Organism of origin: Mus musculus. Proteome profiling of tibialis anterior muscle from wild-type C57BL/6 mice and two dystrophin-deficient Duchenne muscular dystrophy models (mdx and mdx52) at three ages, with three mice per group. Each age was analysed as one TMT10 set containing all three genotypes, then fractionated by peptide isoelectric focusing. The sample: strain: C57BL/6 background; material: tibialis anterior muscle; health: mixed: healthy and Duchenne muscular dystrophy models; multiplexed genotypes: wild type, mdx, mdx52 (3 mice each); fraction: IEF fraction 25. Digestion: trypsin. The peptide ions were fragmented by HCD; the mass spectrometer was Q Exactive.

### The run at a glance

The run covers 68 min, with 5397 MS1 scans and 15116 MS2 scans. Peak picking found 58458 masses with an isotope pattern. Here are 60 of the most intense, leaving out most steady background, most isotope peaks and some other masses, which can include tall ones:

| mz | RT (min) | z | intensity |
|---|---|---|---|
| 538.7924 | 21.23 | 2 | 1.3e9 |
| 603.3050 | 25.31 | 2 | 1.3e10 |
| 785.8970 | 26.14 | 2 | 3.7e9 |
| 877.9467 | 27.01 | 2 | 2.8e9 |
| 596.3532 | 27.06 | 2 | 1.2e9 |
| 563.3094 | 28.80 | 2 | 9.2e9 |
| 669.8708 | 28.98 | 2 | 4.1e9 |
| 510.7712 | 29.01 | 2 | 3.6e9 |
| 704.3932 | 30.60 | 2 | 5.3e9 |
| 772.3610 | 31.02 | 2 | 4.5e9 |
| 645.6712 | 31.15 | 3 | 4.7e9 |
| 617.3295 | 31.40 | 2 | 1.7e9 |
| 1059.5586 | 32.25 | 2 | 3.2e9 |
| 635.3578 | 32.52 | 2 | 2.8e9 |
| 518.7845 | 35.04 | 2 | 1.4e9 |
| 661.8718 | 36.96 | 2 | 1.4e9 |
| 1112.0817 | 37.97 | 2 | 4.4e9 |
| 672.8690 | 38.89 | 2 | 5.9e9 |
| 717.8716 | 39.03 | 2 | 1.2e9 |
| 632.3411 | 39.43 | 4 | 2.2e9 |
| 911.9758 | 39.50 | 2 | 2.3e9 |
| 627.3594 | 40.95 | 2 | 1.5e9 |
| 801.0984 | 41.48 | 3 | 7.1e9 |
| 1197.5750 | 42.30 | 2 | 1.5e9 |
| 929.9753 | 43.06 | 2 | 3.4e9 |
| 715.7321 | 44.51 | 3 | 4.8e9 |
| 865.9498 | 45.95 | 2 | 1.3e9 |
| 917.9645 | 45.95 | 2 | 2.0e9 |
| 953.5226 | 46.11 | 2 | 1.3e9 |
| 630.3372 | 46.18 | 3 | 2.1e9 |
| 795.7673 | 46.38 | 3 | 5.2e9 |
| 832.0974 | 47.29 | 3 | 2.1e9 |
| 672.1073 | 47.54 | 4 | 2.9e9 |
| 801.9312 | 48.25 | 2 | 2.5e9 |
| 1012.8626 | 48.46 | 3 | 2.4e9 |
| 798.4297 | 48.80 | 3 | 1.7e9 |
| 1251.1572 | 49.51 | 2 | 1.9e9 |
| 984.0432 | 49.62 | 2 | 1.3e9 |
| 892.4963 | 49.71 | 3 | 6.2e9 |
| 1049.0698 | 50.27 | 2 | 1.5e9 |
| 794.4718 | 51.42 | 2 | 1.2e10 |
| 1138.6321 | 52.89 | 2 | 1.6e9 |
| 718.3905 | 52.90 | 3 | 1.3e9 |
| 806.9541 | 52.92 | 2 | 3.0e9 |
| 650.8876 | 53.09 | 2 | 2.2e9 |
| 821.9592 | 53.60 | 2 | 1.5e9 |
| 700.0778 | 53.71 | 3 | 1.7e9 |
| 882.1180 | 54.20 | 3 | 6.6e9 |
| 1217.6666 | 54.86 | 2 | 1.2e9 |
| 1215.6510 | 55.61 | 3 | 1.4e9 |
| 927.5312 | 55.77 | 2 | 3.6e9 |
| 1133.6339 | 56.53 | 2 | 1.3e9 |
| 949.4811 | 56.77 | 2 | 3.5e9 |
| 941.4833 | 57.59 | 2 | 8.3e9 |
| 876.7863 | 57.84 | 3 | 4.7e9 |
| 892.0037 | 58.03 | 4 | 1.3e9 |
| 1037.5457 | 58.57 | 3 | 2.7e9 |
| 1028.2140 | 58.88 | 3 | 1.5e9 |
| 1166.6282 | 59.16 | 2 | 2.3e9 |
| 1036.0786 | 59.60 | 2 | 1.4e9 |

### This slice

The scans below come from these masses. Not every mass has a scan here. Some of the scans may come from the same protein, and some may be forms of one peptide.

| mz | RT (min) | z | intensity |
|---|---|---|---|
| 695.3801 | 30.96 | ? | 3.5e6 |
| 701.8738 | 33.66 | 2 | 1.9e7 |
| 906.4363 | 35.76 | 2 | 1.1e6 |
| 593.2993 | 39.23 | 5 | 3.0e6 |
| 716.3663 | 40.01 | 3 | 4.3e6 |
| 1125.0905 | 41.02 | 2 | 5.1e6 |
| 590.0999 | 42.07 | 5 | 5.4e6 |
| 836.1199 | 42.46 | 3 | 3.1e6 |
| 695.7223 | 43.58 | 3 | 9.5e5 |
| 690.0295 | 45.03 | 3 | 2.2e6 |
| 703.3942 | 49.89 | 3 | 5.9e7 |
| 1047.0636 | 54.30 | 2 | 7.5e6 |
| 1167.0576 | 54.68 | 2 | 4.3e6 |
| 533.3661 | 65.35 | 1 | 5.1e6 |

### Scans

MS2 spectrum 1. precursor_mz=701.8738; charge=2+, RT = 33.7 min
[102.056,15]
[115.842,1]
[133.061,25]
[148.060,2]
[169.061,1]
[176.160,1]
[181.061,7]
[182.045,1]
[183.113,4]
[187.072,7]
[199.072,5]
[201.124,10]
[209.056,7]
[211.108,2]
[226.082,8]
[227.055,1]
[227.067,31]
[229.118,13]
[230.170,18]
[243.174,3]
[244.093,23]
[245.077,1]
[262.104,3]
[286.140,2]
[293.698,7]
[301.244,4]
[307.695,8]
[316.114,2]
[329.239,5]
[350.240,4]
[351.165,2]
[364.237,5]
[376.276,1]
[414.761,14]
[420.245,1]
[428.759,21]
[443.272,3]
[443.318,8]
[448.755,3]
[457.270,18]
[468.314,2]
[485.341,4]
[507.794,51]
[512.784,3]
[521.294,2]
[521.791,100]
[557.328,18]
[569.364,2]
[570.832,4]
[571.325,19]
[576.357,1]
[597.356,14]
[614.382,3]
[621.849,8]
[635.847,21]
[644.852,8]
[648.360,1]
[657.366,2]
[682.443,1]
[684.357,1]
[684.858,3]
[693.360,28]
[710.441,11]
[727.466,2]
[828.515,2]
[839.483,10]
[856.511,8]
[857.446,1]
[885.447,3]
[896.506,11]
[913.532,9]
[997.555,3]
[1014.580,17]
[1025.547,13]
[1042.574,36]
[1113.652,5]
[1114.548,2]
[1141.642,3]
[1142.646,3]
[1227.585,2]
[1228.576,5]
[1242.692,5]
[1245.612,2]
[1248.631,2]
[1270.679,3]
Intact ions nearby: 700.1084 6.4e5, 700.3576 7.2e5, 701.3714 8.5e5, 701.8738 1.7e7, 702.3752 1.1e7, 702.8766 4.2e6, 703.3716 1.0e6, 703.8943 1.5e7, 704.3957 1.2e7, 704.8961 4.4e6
Possible peptides:
  (tmt)-VRELEGEVEN | 99%
Protein: Myosin-1 (Myh1, Q5SX40) (or a close relative)
Annotation: 521.79 [b7++], 1042.57 [b7], 693.36 [parent-NH3++], 133.06 [y1], 244.09 [y2-H2O], 428.76 [b5++], 635.85 [b9++], 571.33 [b8++], 230.17 [tag ion], 457.27 [b6++], 1014.58 [a7], 102.06 [imm. E], 597.36 [b3-NH3], 1025.55 [b7-NH3], 229.12 [int EV], 710.44 [b4-NH3], 896.51 [b6-NH3], 201.12 [int EV-CO], 839.48 [b5-NH3], 913.53 [b6], 856.51 [b5], 187.07 [int EG], 1113.65 [a8], 329.24 [b1], 1242.69 [a9], 485.34 [b2], 301.24 [a1], 1142.65 [b8 M+1], 614.38 [b3], 512.78 [b7-H2O++], 1270.68 [b9], 1141.64 [b8], 448.76 [b6-NH3++], 262.10 [y2], 468.31 [b2-NH3], 828.52 [a5], 316.11 [int EGE], 286.14 [int GEV], 727.47 [b4], 211.11 [int EV-H2O], 169.06 [int EG-H2O], 420.25 [b5-NH3++], 245.08 [y2-NH3]

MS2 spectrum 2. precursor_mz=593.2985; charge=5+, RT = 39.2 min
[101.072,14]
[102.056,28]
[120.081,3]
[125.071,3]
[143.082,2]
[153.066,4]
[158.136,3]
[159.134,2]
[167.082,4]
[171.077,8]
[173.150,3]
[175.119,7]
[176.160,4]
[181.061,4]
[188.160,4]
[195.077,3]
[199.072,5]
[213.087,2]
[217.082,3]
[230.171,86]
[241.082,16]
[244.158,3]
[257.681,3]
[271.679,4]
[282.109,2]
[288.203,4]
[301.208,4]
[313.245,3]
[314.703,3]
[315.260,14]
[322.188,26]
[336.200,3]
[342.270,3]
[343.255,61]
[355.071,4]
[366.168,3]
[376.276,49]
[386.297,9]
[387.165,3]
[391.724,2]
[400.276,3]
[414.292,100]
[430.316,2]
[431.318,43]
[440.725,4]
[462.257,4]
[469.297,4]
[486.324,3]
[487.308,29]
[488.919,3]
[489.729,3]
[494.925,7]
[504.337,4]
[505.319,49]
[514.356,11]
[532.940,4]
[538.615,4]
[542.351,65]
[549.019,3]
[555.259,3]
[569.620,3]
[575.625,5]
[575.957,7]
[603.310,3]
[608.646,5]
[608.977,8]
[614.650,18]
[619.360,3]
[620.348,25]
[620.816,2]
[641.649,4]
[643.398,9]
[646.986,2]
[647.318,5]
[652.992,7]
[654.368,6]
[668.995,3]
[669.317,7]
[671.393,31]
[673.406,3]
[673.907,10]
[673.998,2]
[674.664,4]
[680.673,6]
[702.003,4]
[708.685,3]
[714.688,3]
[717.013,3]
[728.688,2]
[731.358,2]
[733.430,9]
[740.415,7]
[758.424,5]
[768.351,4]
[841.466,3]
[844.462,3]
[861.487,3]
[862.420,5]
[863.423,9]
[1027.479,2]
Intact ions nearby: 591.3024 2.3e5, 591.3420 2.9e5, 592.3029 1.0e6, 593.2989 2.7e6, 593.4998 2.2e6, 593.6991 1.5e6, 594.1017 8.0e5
Possible peptides: unassigned

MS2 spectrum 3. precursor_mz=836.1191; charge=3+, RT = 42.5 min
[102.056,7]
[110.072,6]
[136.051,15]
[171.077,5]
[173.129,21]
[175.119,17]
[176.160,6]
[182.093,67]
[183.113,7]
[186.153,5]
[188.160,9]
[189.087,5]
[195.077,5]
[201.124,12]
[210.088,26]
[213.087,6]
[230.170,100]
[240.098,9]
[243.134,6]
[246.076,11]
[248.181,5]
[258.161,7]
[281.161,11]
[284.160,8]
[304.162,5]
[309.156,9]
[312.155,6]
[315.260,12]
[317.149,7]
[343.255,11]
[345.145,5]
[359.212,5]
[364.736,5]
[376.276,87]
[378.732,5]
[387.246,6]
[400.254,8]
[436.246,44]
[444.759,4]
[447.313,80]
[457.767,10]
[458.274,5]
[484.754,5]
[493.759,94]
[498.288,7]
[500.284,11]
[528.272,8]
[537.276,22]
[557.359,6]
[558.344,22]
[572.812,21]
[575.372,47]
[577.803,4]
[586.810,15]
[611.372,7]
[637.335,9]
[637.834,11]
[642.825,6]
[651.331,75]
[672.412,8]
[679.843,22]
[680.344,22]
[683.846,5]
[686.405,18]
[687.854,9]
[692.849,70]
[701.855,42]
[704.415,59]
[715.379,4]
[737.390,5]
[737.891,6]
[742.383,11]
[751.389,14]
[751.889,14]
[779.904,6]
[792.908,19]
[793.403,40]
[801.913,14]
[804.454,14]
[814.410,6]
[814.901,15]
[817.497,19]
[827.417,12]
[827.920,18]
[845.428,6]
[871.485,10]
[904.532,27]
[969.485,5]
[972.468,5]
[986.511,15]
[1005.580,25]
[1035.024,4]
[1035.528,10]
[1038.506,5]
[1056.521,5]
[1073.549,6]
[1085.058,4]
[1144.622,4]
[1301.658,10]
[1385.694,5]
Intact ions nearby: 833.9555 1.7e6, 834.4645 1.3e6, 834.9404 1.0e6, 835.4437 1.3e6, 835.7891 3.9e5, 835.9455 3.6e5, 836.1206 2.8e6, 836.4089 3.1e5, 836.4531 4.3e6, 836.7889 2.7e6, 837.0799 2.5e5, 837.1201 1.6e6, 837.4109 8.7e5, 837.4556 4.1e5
Possible peptides:
  (tmt)-ERLQDDSVETVTSIEQAK(tmt) | 99%
Protein: Protein farnesyltransferase subunit beta (Fntb, Q8K2I1)
Annotation: 230.17 [tag ion], 493.76 [b6++], 376.28 [y1], 447.31 [y2], 651.33 [b9++], 692.85 [b10-H2O++], 704.42 [y4], 575.37 [y3], 436.25 [b5++], 701.86 [b10++], 793.40 [b12-NH3++], 904.53 [y6], 1005.58 [y7], 537.28 [b7++], 558.34 [y3-NH3], 173.13 [int TV-CO], 817.50 [y5], 792.91 [b12-H2O++], 686.41 [y4-H2O], 986.51 [b6], 586.81 [b8++], 801.91 [b12++], 751.89 [b11++ M+1], 751.39 [b11++], 201.12 [int TV], 742.38 [b11-H2O++], 871.49 [b5], 1301.66 [b9], 528.27 [b7-H2O++], 102.06 [imm. E], 183.11 [int TV-H2O], 498.29 [b2-NH3], 611.37 [b3-NH3], 258.16 [b2++], 1073.55 [b7], 845.43 [b13++], 557.36 [y3-H2O], 243.13 [int IE], 484.75 [b6-H2O++], 359.21 [b1], 1056.52 [b7-NH3], 378.73 [b4++], 171.08 [int TS-H2O], 969.49 [b6-NH3], 189.09 [int TS], 577.80 [b8-H2O++]

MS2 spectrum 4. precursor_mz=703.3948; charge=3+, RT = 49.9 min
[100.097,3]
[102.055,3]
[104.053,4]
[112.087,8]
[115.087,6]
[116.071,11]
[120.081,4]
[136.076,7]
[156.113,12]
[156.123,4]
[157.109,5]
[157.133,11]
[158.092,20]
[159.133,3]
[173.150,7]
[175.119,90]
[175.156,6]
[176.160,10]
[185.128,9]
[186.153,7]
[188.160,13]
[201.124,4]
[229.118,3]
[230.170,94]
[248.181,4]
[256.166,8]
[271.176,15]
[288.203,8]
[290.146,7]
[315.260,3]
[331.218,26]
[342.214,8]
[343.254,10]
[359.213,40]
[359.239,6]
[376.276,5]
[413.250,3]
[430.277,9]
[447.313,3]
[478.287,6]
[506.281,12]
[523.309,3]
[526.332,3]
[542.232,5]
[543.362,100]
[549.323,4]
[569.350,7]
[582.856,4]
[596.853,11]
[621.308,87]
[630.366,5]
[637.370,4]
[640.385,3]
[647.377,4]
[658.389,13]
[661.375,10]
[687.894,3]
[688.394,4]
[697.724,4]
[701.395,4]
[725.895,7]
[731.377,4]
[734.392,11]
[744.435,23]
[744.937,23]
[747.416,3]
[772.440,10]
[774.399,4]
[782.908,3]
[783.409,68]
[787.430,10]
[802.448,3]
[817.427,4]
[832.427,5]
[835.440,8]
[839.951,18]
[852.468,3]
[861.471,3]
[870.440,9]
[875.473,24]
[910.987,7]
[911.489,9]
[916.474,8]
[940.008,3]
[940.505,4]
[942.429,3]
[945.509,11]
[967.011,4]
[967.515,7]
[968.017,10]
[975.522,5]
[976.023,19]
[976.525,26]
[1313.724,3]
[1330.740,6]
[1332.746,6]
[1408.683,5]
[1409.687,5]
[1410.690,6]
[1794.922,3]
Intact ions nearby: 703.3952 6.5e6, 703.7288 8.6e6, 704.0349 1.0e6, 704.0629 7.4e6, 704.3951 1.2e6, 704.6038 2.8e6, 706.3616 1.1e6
Possible peptides:
  (tmt)-EFDLTK(tmt)EEDLAALR | 99%
Protein: Dynamin-like GTPase OPA1, mitochondrial (Opa1, P58281)
Annotation: 543.36 [y5], 230.17 [tag ion], 175.12 [y1], 621.31 [b3], 783.41 [b9++], 359.21 [b1], 331.22 [a1], 875.47 [b11++], 744.94 [y11++ M+1], 744.44 [y11++], 158.09 [y1-NH3], 839.95 [b10++], 271.18 [y2-NH3], 658.39 [y6], 506.28 [b2], 596.85 [b6++], 157.13 [int LA-CO], 734.39 [b4], 787.43 [y7], 661.38 [b7++], 430.28 [y4], 185.13 [int LA], 911.49 [b12++ M+1], 256.17 [int LAA], 916.47 [y8], 342.21 [y3-NH3], 112.09 [imm. R-NH3], 835.44 [b5], 288.20 [y2], 725.90 [b8++], 910.99 [b12++], 478.29 [a2], 359.24 [y3], 157.11 [y1-H2O], 637.37 [y9++], 697.72 [parent-NH3+++], 817.43 [b5-H2O], 774.40 [b9-H2O++], 120.08 [imm. F], 731.38 [int K(tmt)EED], 688.39 [y10++ M+1], 201.12 [int DL-CO], 413.25 [y4-NH3], 687.89 [y10++], 526.33 [y5-NH3], 102.06 [imm. E], 229.12 [int DL]

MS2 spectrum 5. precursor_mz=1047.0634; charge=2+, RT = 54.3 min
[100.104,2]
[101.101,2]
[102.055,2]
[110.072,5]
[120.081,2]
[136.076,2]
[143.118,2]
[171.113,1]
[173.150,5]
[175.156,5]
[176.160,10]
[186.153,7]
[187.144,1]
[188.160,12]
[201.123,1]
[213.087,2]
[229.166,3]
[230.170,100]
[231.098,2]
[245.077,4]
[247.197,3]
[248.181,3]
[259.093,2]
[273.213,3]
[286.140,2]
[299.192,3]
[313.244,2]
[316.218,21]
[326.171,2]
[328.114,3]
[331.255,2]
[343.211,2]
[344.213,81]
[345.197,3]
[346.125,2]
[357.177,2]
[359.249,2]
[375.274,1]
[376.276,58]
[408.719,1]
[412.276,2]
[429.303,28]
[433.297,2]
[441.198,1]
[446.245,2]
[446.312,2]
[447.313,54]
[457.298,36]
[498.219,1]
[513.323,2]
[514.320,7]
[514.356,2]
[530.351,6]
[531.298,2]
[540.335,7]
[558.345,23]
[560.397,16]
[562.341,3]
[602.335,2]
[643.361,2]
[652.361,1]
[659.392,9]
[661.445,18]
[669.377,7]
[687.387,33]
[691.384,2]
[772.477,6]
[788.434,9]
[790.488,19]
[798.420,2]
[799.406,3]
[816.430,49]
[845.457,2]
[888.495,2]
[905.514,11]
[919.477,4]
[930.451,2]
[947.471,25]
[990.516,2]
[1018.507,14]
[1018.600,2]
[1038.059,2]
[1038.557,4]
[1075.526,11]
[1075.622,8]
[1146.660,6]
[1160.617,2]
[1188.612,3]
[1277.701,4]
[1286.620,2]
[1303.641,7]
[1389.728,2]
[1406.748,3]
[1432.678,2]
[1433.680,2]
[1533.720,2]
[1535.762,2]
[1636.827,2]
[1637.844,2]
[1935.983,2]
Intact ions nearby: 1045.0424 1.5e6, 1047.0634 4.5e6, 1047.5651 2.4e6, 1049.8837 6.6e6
Possible peptides:
  (tmt)-NLTEEMAGLDETIAK(tmt) | 99%
Protein: Myosin-1 (Myh1, Q5SX40) (or a close relative)
Annotation: 230.17 [tag ion], 344.21 [b1], 376.28 [y1], 447.31 [y2], 816.43 [b5], 457.30 [b2], 687.39 [b4], 429.30 [a2], 947.47 [b6], 558.35 [b3], 316.22 [a1], 790.49 [y5], 661.45 [y4], 560.40 [y3], 1018.51 [b7], 1075.53 [b8], 905.51 [y6], 788.43 [a5], 659.39 [a4], 1075.62 [y8], 1303.64 [b10], 540.34 [b3-H2O], 669.38 [b4-H2O], 1146.66 [y9], 772.48 [y5-H2O], 530.35 [a3], 1038.56 [parent-NH3++], 919.48 [a6], 1277.70 [y10], 245.08 [int DE], 1406.75 [y11], 799.41 [b5-NH3], 1188.61 [b9], 328.11 [int DET-H2O], 1433.68 [b11 M+1], 1018.60 [y7], 1637.84 [y13 M+1], 1038.06 [parent-H2O++], 357.18 [int AGLD], 213.09 [int TE-H2O], 231.10 [int TE], 346.13 [int DET], 259.09 [int EE], 1432.68 [b11], 990.52 [a7], 359.25 [y1-NH3], 1286.62 [b10-NH3], 888.50 [y6-NH3], 102.06 [imm. E], 286.14 [int GLD], 1160.62 [a9], 798.42 [b5-H2O], 1533.72 [b12], 1636.83 [y13], 930.45 [b6-NH3], 143.12 [int GL-CO], 171.11 [int GL]

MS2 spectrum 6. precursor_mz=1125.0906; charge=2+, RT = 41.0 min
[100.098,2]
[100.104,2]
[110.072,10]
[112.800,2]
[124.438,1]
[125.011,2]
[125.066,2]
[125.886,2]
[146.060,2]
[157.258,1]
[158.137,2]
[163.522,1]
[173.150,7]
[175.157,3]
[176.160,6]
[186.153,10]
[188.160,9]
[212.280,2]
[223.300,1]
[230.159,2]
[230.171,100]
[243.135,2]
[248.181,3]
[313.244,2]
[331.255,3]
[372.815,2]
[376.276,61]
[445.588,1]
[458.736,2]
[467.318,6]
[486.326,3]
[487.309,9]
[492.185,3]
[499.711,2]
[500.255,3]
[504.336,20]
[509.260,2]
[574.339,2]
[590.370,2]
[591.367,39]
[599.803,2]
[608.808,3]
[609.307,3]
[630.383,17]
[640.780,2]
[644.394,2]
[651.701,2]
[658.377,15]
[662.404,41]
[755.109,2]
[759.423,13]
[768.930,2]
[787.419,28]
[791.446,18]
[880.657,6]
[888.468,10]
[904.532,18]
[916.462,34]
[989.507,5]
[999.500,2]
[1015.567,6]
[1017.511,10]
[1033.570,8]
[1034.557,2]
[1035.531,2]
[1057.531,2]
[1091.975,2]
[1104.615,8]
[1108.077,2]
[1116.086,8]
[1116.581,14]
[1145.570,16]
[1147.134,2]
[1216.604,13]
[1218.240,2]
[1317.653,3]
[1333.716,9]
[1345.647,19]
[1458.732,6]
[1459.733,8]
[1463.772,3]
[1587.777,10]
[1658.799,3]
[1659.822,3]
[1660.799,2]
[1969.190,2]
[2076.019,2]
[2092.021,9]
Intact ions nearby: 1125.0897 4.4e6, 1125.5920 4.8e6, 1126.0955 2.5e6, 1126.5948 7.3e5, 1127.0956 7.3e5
Possible peptides:
  QK(tmt)YEETHAELEASQK(tmt) | 99%
Protein: Myosin-1 (Myh1, Q5SX40) (or a close relative)
Annotation: 230.17 [tag ion], 376.28 [y1], 662.40 [y4], 591.37 [y3], 504.34 [y2], 1345.65 [b9], 904.53 [y6], 791.45 [y5], 1145.57 [b7], 1116.58 [parent-NH3++], 1216.60 [b8], 1587.78 [b11], 110.07 [imm. H], 487.31 [y2-NH3], 1459.73 [b10 M+1], 1116.09 [parent-H2O++], 1104.62 [y8], 1033.57 [y7], 1458.73 [b10], 1015.57 [y7-H2O], 609.31 [b8++ M+1], 1658.80 [b12], 608.81 [b8++], 486.33 [b2], 243.14 [int EL], 599.80 [b8-H2O++], 644.39 [y4-H2O], 574.34 [y3-NH3]

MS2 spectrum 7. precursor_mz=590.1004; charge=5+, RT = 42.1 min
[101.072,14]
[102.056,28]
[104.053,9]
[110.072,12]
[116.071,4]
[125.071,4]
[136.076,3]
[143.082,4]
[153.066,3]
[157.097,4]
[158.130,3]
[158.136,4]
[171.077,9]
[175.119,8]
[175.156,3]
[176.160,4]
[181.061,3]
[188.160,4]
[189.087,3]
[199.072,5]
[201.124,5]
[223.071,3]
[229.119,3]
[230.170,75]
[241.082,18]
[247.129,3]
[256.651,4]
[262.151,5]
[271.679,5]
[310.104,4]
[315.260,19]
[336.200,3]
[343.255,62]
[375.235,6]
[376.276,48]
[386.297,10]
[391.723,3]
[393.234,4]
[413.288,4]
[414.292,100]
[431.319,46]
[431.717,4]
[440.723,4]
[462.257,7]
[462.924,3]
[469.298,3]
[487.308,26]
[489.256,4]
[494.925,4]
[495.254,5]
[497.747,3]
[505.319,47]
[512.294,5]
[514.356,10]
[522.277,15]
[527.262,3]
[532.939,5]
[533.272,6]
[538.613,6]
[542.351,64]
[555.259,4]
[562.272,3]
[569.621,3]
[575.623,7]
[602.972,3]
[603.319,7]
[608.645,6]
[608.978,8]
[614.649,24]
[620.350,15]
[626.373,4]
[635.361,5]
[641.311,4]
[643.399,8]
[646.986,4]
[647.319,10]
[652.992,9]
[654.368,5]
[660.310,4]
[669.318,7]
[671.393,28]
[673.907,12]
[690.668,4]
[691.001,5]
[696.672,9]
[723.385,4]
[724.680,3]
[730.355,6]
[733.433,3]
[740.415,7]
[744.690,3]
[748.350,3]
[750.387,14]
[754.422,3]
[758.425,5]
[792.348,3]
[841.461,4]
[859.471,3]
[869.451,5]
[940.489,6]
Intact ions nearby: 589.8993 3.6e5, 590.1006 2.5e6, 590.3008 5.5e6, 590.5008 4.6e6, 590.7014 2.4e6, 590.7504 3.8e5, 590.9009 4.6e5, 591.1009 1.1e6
Possible peptides:
  (tmt)-LAQESTMDVENDK(tmt)QQLDEK(tmt), carrying a calcium ion in place of two protons (+37.947 Da) at an undetermined site | 90%
Protein: Myosin-1 (Myh1, Q5SX40)
Annotation: 414.29 [b2], 230.17 [tag ion], 542.35 [b3], 343.26 [b1], 376.28 [y1], 505.32 [y2], 671.39 [b4], 102.06 [imm. E], 487.31 [y2-H2O], 614.65 [y11+++], 315.26 [a1], 620.35 [y3], 750.39 [y8++], 101.07 [imm. Q], 673.91 [y7++], 386.30 [a2], 514.36 [a3], 104.05 [imm. M], 696.67 [y13+++], 171.08 [int ST-H2O], 652.99 [y12+++], 643.40 [a4], 603.32 [y3-NH3], 740.42 [b5-H2O], 538.61 [y9+++], 730.36 [y14+++], 201.12 [int VE-CO], 758.43 [b5], 654.37 [b4-NH3], 841.46 [b6-H2O], 733.43 [y4], 229.12 [int VE], 189.09 [int ST], 859.47 [b6]

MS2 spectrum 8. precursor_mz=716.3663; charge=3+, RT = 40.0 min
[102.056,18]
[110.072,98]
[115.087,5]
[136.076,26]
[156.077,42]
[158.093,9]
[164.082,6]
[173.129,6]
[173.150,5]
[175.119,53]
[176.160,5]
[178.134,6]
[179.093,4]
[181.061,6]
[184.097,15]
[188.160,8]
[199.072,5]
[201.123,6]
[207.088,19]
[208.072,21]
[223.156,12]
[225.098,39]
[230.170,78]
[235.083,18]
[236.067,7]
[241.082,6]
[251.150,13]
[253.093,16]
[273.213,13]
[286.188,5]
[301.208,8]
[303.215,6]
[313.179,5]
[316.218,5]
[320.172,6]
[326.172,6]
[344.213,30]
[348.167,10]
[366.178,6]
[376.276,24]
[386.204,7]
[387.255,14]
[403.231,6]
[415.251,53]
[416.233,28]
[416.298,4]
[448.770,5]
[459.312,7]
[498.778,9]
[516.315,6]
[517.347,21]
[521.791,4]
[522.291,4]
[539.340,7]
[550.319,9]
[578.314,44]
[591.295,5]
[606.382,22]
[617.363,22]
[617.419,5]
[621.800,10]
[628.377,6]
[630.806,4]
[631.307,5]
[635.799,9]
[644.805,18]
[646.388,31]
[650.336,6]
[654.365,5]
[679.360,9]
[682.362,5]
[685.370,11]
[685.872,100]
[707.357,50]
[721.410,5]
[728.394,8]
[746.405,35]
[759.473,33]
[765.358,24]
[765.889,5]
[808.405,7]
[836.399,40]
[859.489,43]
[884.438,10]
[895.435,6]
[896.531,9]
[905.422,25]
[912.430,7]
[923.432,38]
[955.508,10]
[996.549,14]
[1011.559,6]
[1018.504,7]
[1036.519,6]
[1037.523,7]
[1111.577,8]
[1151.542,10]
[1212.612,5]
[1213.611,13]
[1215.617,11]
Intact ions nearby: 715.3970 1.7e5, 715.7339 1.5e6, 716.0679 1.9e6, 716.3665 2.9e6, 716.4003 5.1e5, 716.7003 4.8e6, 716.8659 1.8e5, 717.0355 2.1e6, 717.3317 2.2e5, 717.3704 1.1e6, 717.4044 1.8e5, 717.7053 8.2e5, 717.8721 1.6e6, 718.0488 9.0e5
Possible peptides:
  (tmt)-NAYEESLDHLETLK(succ)R | 85%
Protein: Myosin-1 (Myh1, Q5SX40)
Annotation: 110.07 [imm. H], 230.17 [tag ion], 415.25 [b2], 175.12 [y1], 707.36 [b4], 578.31 [b3], 859.49 [y6], 836.40 [b5], 225.10 [int DH-CO], 923.43 [b6], 746.41 [y5], 344.21 [b1], 136.08 [imm. Y], 905.42 [b6-H2O], 617.36 [y4], 102.06 [imm. E], 644.81 [b9++], 253.09 [int DH], 996.55 [y7], 387.26 [a2], 251.15 [int HL], 223.16 [int HL-CO], 1151.54 [b8], 158.09 [y1-NH3], 679.36 [a4], 550.32 [a3], 498.78 [y7++], 635.80 [b9-H2O++], 1111.58 [y8], 728.39 [y5-H2O], 1018.50 [b7-H2O], 386.20 [y2-NH3], 808.41 [a5], 1037.52 [b7 M+1], 895.44 [a6], 516.32 [y3], 1036.52 [b7], 201.12 [int SL], 173.13 [int SL-CO], 403.23 [y2], 366.18 [int LDH], 316.22 [a1]

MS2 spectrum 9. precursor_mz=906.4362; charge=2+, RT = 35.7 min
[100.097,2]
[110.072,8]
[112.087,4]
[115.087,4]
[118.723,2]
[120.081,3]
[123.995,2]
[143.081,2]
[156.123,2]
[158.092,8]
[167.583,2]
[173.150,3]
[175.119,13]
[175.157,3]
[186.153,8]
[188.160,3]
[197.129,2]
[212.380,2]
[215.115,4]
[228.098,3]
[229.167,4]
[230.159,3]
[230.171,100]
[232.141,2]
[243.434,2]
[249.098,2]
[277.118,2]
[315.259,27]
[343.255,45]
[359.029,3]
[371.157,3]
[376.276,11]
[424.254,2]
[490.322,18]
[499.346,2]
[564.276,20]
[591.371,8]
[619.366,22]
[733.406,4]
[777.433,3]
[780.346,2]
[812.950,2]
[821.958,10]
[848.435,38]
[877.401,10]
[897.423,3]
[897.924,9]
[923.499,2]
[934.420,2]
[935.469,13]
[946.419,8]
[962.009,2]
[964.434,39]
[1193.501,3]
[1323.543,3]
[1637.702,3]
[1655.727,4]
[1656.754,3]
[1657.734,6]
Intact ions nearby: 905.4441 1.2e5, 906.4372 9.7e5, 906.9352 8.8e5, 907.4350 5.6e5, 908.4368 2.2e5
Possible peptides:
  (tmt)-LFENDSPSEGSTSGR | 99%
Protein: Retinoblastoma-like protein 2 (Rbl2, Q64700)
Annotation: 230.17 [tag ion], 343.26 [b1], 964.43 [y10], 848.44 [b5], 315.26 [a1], 619.37 [b3], 564.28 [y6], 490.32 [b2], 935.47 [b6], 175.12 [y1], 877.40 [y9], 897.92 [parent-NH3++], 158.09 [y1-NH3], 591.37 [a3], 946.42 [y10-H2O], 215.12 [y2-NH3], 112.09 [imm. R-NH3], 733.41 [b4], 897.42 [parent-H2O++], 1193.50 [y12], 371.16 [int PSEG], 120.08 [imm. F], 780.35 [y8], 277.12 [int FE], 232.14 [y2]

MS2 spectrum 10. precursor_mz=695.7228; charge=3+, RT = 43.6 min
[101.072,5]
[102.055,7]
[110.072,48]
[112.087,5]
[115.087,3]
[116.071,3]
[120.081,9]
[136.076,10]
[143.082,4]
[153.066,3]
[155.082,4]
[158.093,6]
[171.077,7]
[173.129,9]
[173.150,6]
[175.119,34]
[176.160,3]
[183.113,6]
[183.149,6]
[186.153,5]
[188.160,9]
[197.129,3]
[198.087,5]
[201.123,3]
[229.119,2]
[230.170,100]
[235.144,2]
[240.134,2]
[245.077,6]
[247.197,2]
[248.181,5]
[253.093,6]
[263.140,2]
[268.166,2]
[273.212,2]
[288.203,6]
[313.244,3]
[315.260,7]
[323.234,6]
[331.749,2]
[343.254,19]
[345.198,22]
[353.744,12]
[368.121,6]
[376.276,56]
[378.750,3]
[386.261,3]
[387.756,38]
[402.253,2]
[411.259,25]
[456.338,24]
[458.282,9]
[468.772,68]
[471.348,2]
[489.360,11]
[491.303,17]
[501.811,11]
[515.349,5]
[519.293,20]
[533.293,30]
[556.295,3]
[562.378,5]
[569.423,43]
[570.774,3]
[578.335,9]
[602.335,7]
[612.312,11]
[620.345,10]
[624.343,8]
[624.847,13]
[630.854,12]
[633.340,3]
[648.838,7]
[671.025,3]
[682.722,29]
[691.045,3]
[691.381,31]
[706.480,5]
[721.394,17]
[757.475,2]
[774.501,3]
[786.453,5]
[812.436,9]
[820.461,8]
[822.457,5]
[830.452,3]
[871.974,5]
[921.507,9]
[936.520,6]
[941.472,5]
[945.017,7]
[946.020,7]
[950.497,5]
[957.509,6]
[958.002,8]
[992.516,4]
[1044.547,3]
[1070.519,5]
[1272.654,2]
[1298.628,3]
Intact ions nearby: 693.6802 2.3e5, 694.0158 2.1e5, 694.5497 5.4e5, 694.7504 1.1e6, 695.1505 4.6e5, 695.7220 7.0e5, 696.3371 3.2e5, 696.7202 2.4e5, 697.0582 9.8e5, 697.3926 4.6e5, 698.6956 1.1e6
Possible peptides:
  (tmt)-LILHDDEVTVTEDK(tmt) | 99%
Protein: Large ribosomal subunit protein P1 (Rplp1, P47955)
Annotation: 230.17 [tag ion], 468.77 [b6++], 376.28 [y1], 110.07 [imm. H], 569.42 [b3], 533.29 [b7++], 411.26 [b5++], 456.34 [b2], 343.25 [b1], 721.39 [y4], 491.30 [y2], 353.74 [b4++], 620.35 [y3], 921.51 [y6], 624.34 [b9-H2O++], 820.46 [y5], 315.26 [a1], 602.34 [y3-H2O], 102.06 [imm. E], 368.12 [int HDD], 706.48 [b4], 402.25 [b5-H2O++]

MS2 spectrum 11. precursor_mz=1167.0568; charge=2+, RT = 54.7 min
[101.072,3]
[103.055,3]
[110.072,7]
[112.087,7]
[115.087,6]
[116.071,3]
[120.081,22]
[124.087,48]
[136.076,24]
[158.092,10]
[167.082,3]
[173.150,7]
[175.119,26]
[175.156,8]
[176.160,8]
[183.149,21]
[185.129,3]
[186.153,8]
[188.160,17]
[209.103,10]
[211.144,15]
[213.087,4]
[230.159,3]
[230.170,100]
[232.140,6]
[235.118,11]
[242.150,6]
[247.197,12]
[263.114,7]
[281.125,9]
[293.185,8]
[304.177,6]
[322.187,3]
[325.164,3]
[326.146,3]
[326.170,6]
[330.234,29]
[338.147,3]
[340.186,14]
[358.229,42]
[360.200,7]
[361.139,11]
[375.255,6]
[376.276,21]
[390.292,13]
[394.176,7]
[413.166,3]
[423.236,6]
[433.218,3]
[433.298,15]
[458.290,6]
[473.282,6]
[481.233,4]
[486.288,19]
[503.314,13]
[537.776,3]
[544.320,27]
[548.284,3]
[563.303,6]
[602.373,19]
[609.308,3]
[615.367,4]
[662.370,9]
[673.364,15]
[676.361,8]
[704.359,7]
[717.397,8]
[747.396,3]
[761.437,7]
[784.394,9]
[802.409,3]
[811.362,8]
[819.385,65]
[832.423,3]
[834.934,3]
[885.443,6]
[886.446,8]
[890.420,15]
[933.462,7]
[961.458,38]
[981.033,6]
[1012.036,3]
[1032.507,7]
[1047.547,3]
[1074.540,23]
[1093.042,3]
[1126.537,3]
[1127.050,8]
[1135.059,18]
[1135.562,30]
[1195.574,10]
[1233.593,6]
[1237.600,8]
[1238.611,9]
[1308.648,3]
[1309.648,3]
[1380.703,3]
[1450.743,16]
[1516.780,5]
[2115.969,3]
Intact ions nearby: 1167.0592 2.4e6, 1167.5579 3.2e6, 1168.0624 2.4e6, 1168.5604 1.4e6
Possible peptides:
  (tmt)-QQW(diox)DAAIYFM(ox)EEALQGR | 90%
Protein: Dynamin-like GTPase OPA1, mitochondrial (Opa1, P58281)
Annotation: 230.17 [tag ion], 819.39 [b4], 358.23 [b1], 961.46 [b6], 1135.56 [parent-CH4SO++ M+1], 330.23 [a1], 544.32 [y5], 175.12 [y1], 136.08 [imm. Y], 1074.54 [b7], 120.08 [imm. F], 486.29 [b2], 1135.06 [parent-CH4SO++], 1450.74 [y13-CH4SO], 890.42 [b5], 673.36 [y6], 158.09 [y1-NH3], 1195.57 [y10-CH4SO], 1238.61 [b8 M+1], 784.39 [y7-H2O], 1237.60 [b8], 676.36 [a3], 933.46 [a6], 360.20 [y3], 704.36 [b3], 1032.51 [y9-CH4SO], 112.09 [imm. R-NH3], 232.14 [y2], 885.44 [y8-CH4SO], 458.29 [a2], 473.28 [y4], 101.07 [imm. Q], 802.41 [y7]

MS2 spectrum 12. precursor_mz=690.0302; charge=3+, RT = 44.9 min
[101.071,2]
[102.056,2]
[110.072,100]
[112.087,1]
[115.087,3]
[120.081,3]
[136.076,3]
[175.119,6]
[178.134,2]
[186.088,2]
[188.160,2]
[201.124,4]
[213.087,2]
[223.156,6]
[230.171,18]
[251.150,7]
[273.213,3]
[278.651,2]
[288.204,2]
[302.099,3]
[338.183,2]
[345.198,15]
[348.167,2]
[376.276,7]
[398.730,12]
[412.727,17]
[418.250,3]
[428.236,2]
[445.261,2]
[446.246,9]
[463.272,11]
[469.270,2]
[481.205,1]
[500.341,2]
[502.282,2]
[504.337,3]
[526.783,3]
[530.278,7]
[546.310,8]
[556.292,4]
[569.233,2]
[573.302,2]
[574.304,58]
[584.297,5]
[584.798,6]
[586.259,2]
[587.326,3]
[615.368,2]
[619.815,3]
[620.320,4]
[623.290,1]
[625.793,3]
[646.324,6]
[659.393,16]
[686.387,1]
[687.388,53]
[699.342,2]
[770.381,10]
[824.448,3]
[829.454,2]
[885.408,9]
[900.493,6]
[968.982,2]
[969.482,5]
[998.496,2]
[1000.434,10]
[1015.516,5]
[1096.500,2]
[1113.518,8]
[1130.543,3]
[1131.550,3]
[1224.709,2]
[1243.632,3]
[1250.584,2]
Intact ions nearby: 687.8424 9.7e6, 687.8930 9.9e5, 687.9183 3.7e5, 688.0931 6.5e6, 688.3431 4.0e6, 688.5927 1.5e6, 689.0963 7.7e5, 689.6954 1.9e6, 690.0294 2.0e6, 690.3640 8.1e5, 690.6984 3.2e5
Possible peptides:
  (tmt)-DTQLHLDDALRGQEDL | 90%
Protein: Myosin-1 (Myh1, Q5SX40) (or a close relative)
Annotation: 110.07 [imm. H], 574.30 [b3], 687.39 [b4], 230.17 [tag ion], 412.73 [b5++], 659.39 [a4], 345.20 [b1], 446.25 [b2], 546.31 [a3], 1113.52 [y10-H2O], 251.15 [int LH], 584.80 [b8++ M+1], 223.16 [int LH-CO], 584.30 [b8++], 556.29 [b3-H2O], 620.32 [b9++ M+1], 619.82 [b9++], 526.78 [b7++], 824.45 [b5], 302.10 [int DDA], 418.25 [a2], 998.50 [y9-H2O], 469.27 [b6++], 428.24 [b2-H2O], 102.06 [imm. E], 101.07 [imm. Q], 699.34 [y6-H2O], 186.09 [int GQ], 968.98 [b15++], 112.09 [imm. R-NH3], 481.21 [int HLDD]

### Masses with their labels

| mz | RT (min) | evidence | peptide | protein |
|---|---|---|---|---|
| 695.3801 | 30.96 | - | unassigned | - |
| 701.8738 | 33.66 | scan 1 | (tmt)-VRELEGEVEN | Myh1 (or a close relative) |
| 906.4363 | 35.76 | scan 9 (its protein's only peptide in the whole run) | (tmt)-LFENDSPSEGSTSGR | Rbl2 (rests on one peptide) |
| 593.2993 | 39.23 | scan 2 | unassigned | - |
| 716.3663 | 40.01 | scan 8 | (tmt)-NAYEESLDHLETLK(succ)R | Myh1 |
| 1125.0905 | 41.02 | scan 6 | QK(tmt)YEETHAELEASQK(tmt) | Myh1 (or a close relative) |
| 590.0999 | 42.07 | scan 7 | (tmt)-LAQESTMDVENDK(tmt)QQLDEK(tmt) with a calcium ion in place of two protons (+37.947 Da) (unlocalised) | Myh1 |
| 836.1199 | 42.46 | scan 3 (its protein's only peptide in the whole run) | (tmt)-ERLQDDSVETVTSIEQAK(tmt) | Fntb (rests on one peptide) |
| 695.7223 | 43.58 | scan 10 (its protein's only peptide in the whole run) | (tmt)-LILHDDEVTVTEDK(tmt) | Rplp1 (rests on one peptide) |
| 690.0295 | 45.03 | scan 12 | (tmt)-DTQLHLDDALRGQEDL | Myh1 (or a close relative) |
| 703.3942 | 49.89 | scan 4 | (tmt)-EFDLTK(tmt)EEDLAALR | Opa1 |
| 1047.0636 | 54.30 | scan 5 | (tmt)-NLTEEMAGLDETIAK(tmt) | Myh1 (or a close relative) |
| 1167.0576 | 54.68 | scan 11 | (tmt)-QQW(diox)DAAIYFM(ox)EEALQGR | Opa1 |
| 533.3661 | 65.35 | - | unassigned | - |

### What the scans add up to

- Scans 1, 5, 6, 7, 8 and 12: 6 peptides of Myosin-1 (Myh1, Q5SX40). These scans cover residues 984-998, 1068-1086, 1465-1479, 1493-1507, 1659-1674 and 1826-1835 of its 1942 residues. 4 of the peptides could also come from a close relative.
- Scans 4 and 11: 2 peptides of Dynamin-like GTPase OPA1, mitochondrial (Opa1, P58281). These scans cover residues 347-360 and 739-755 of its 960 residues.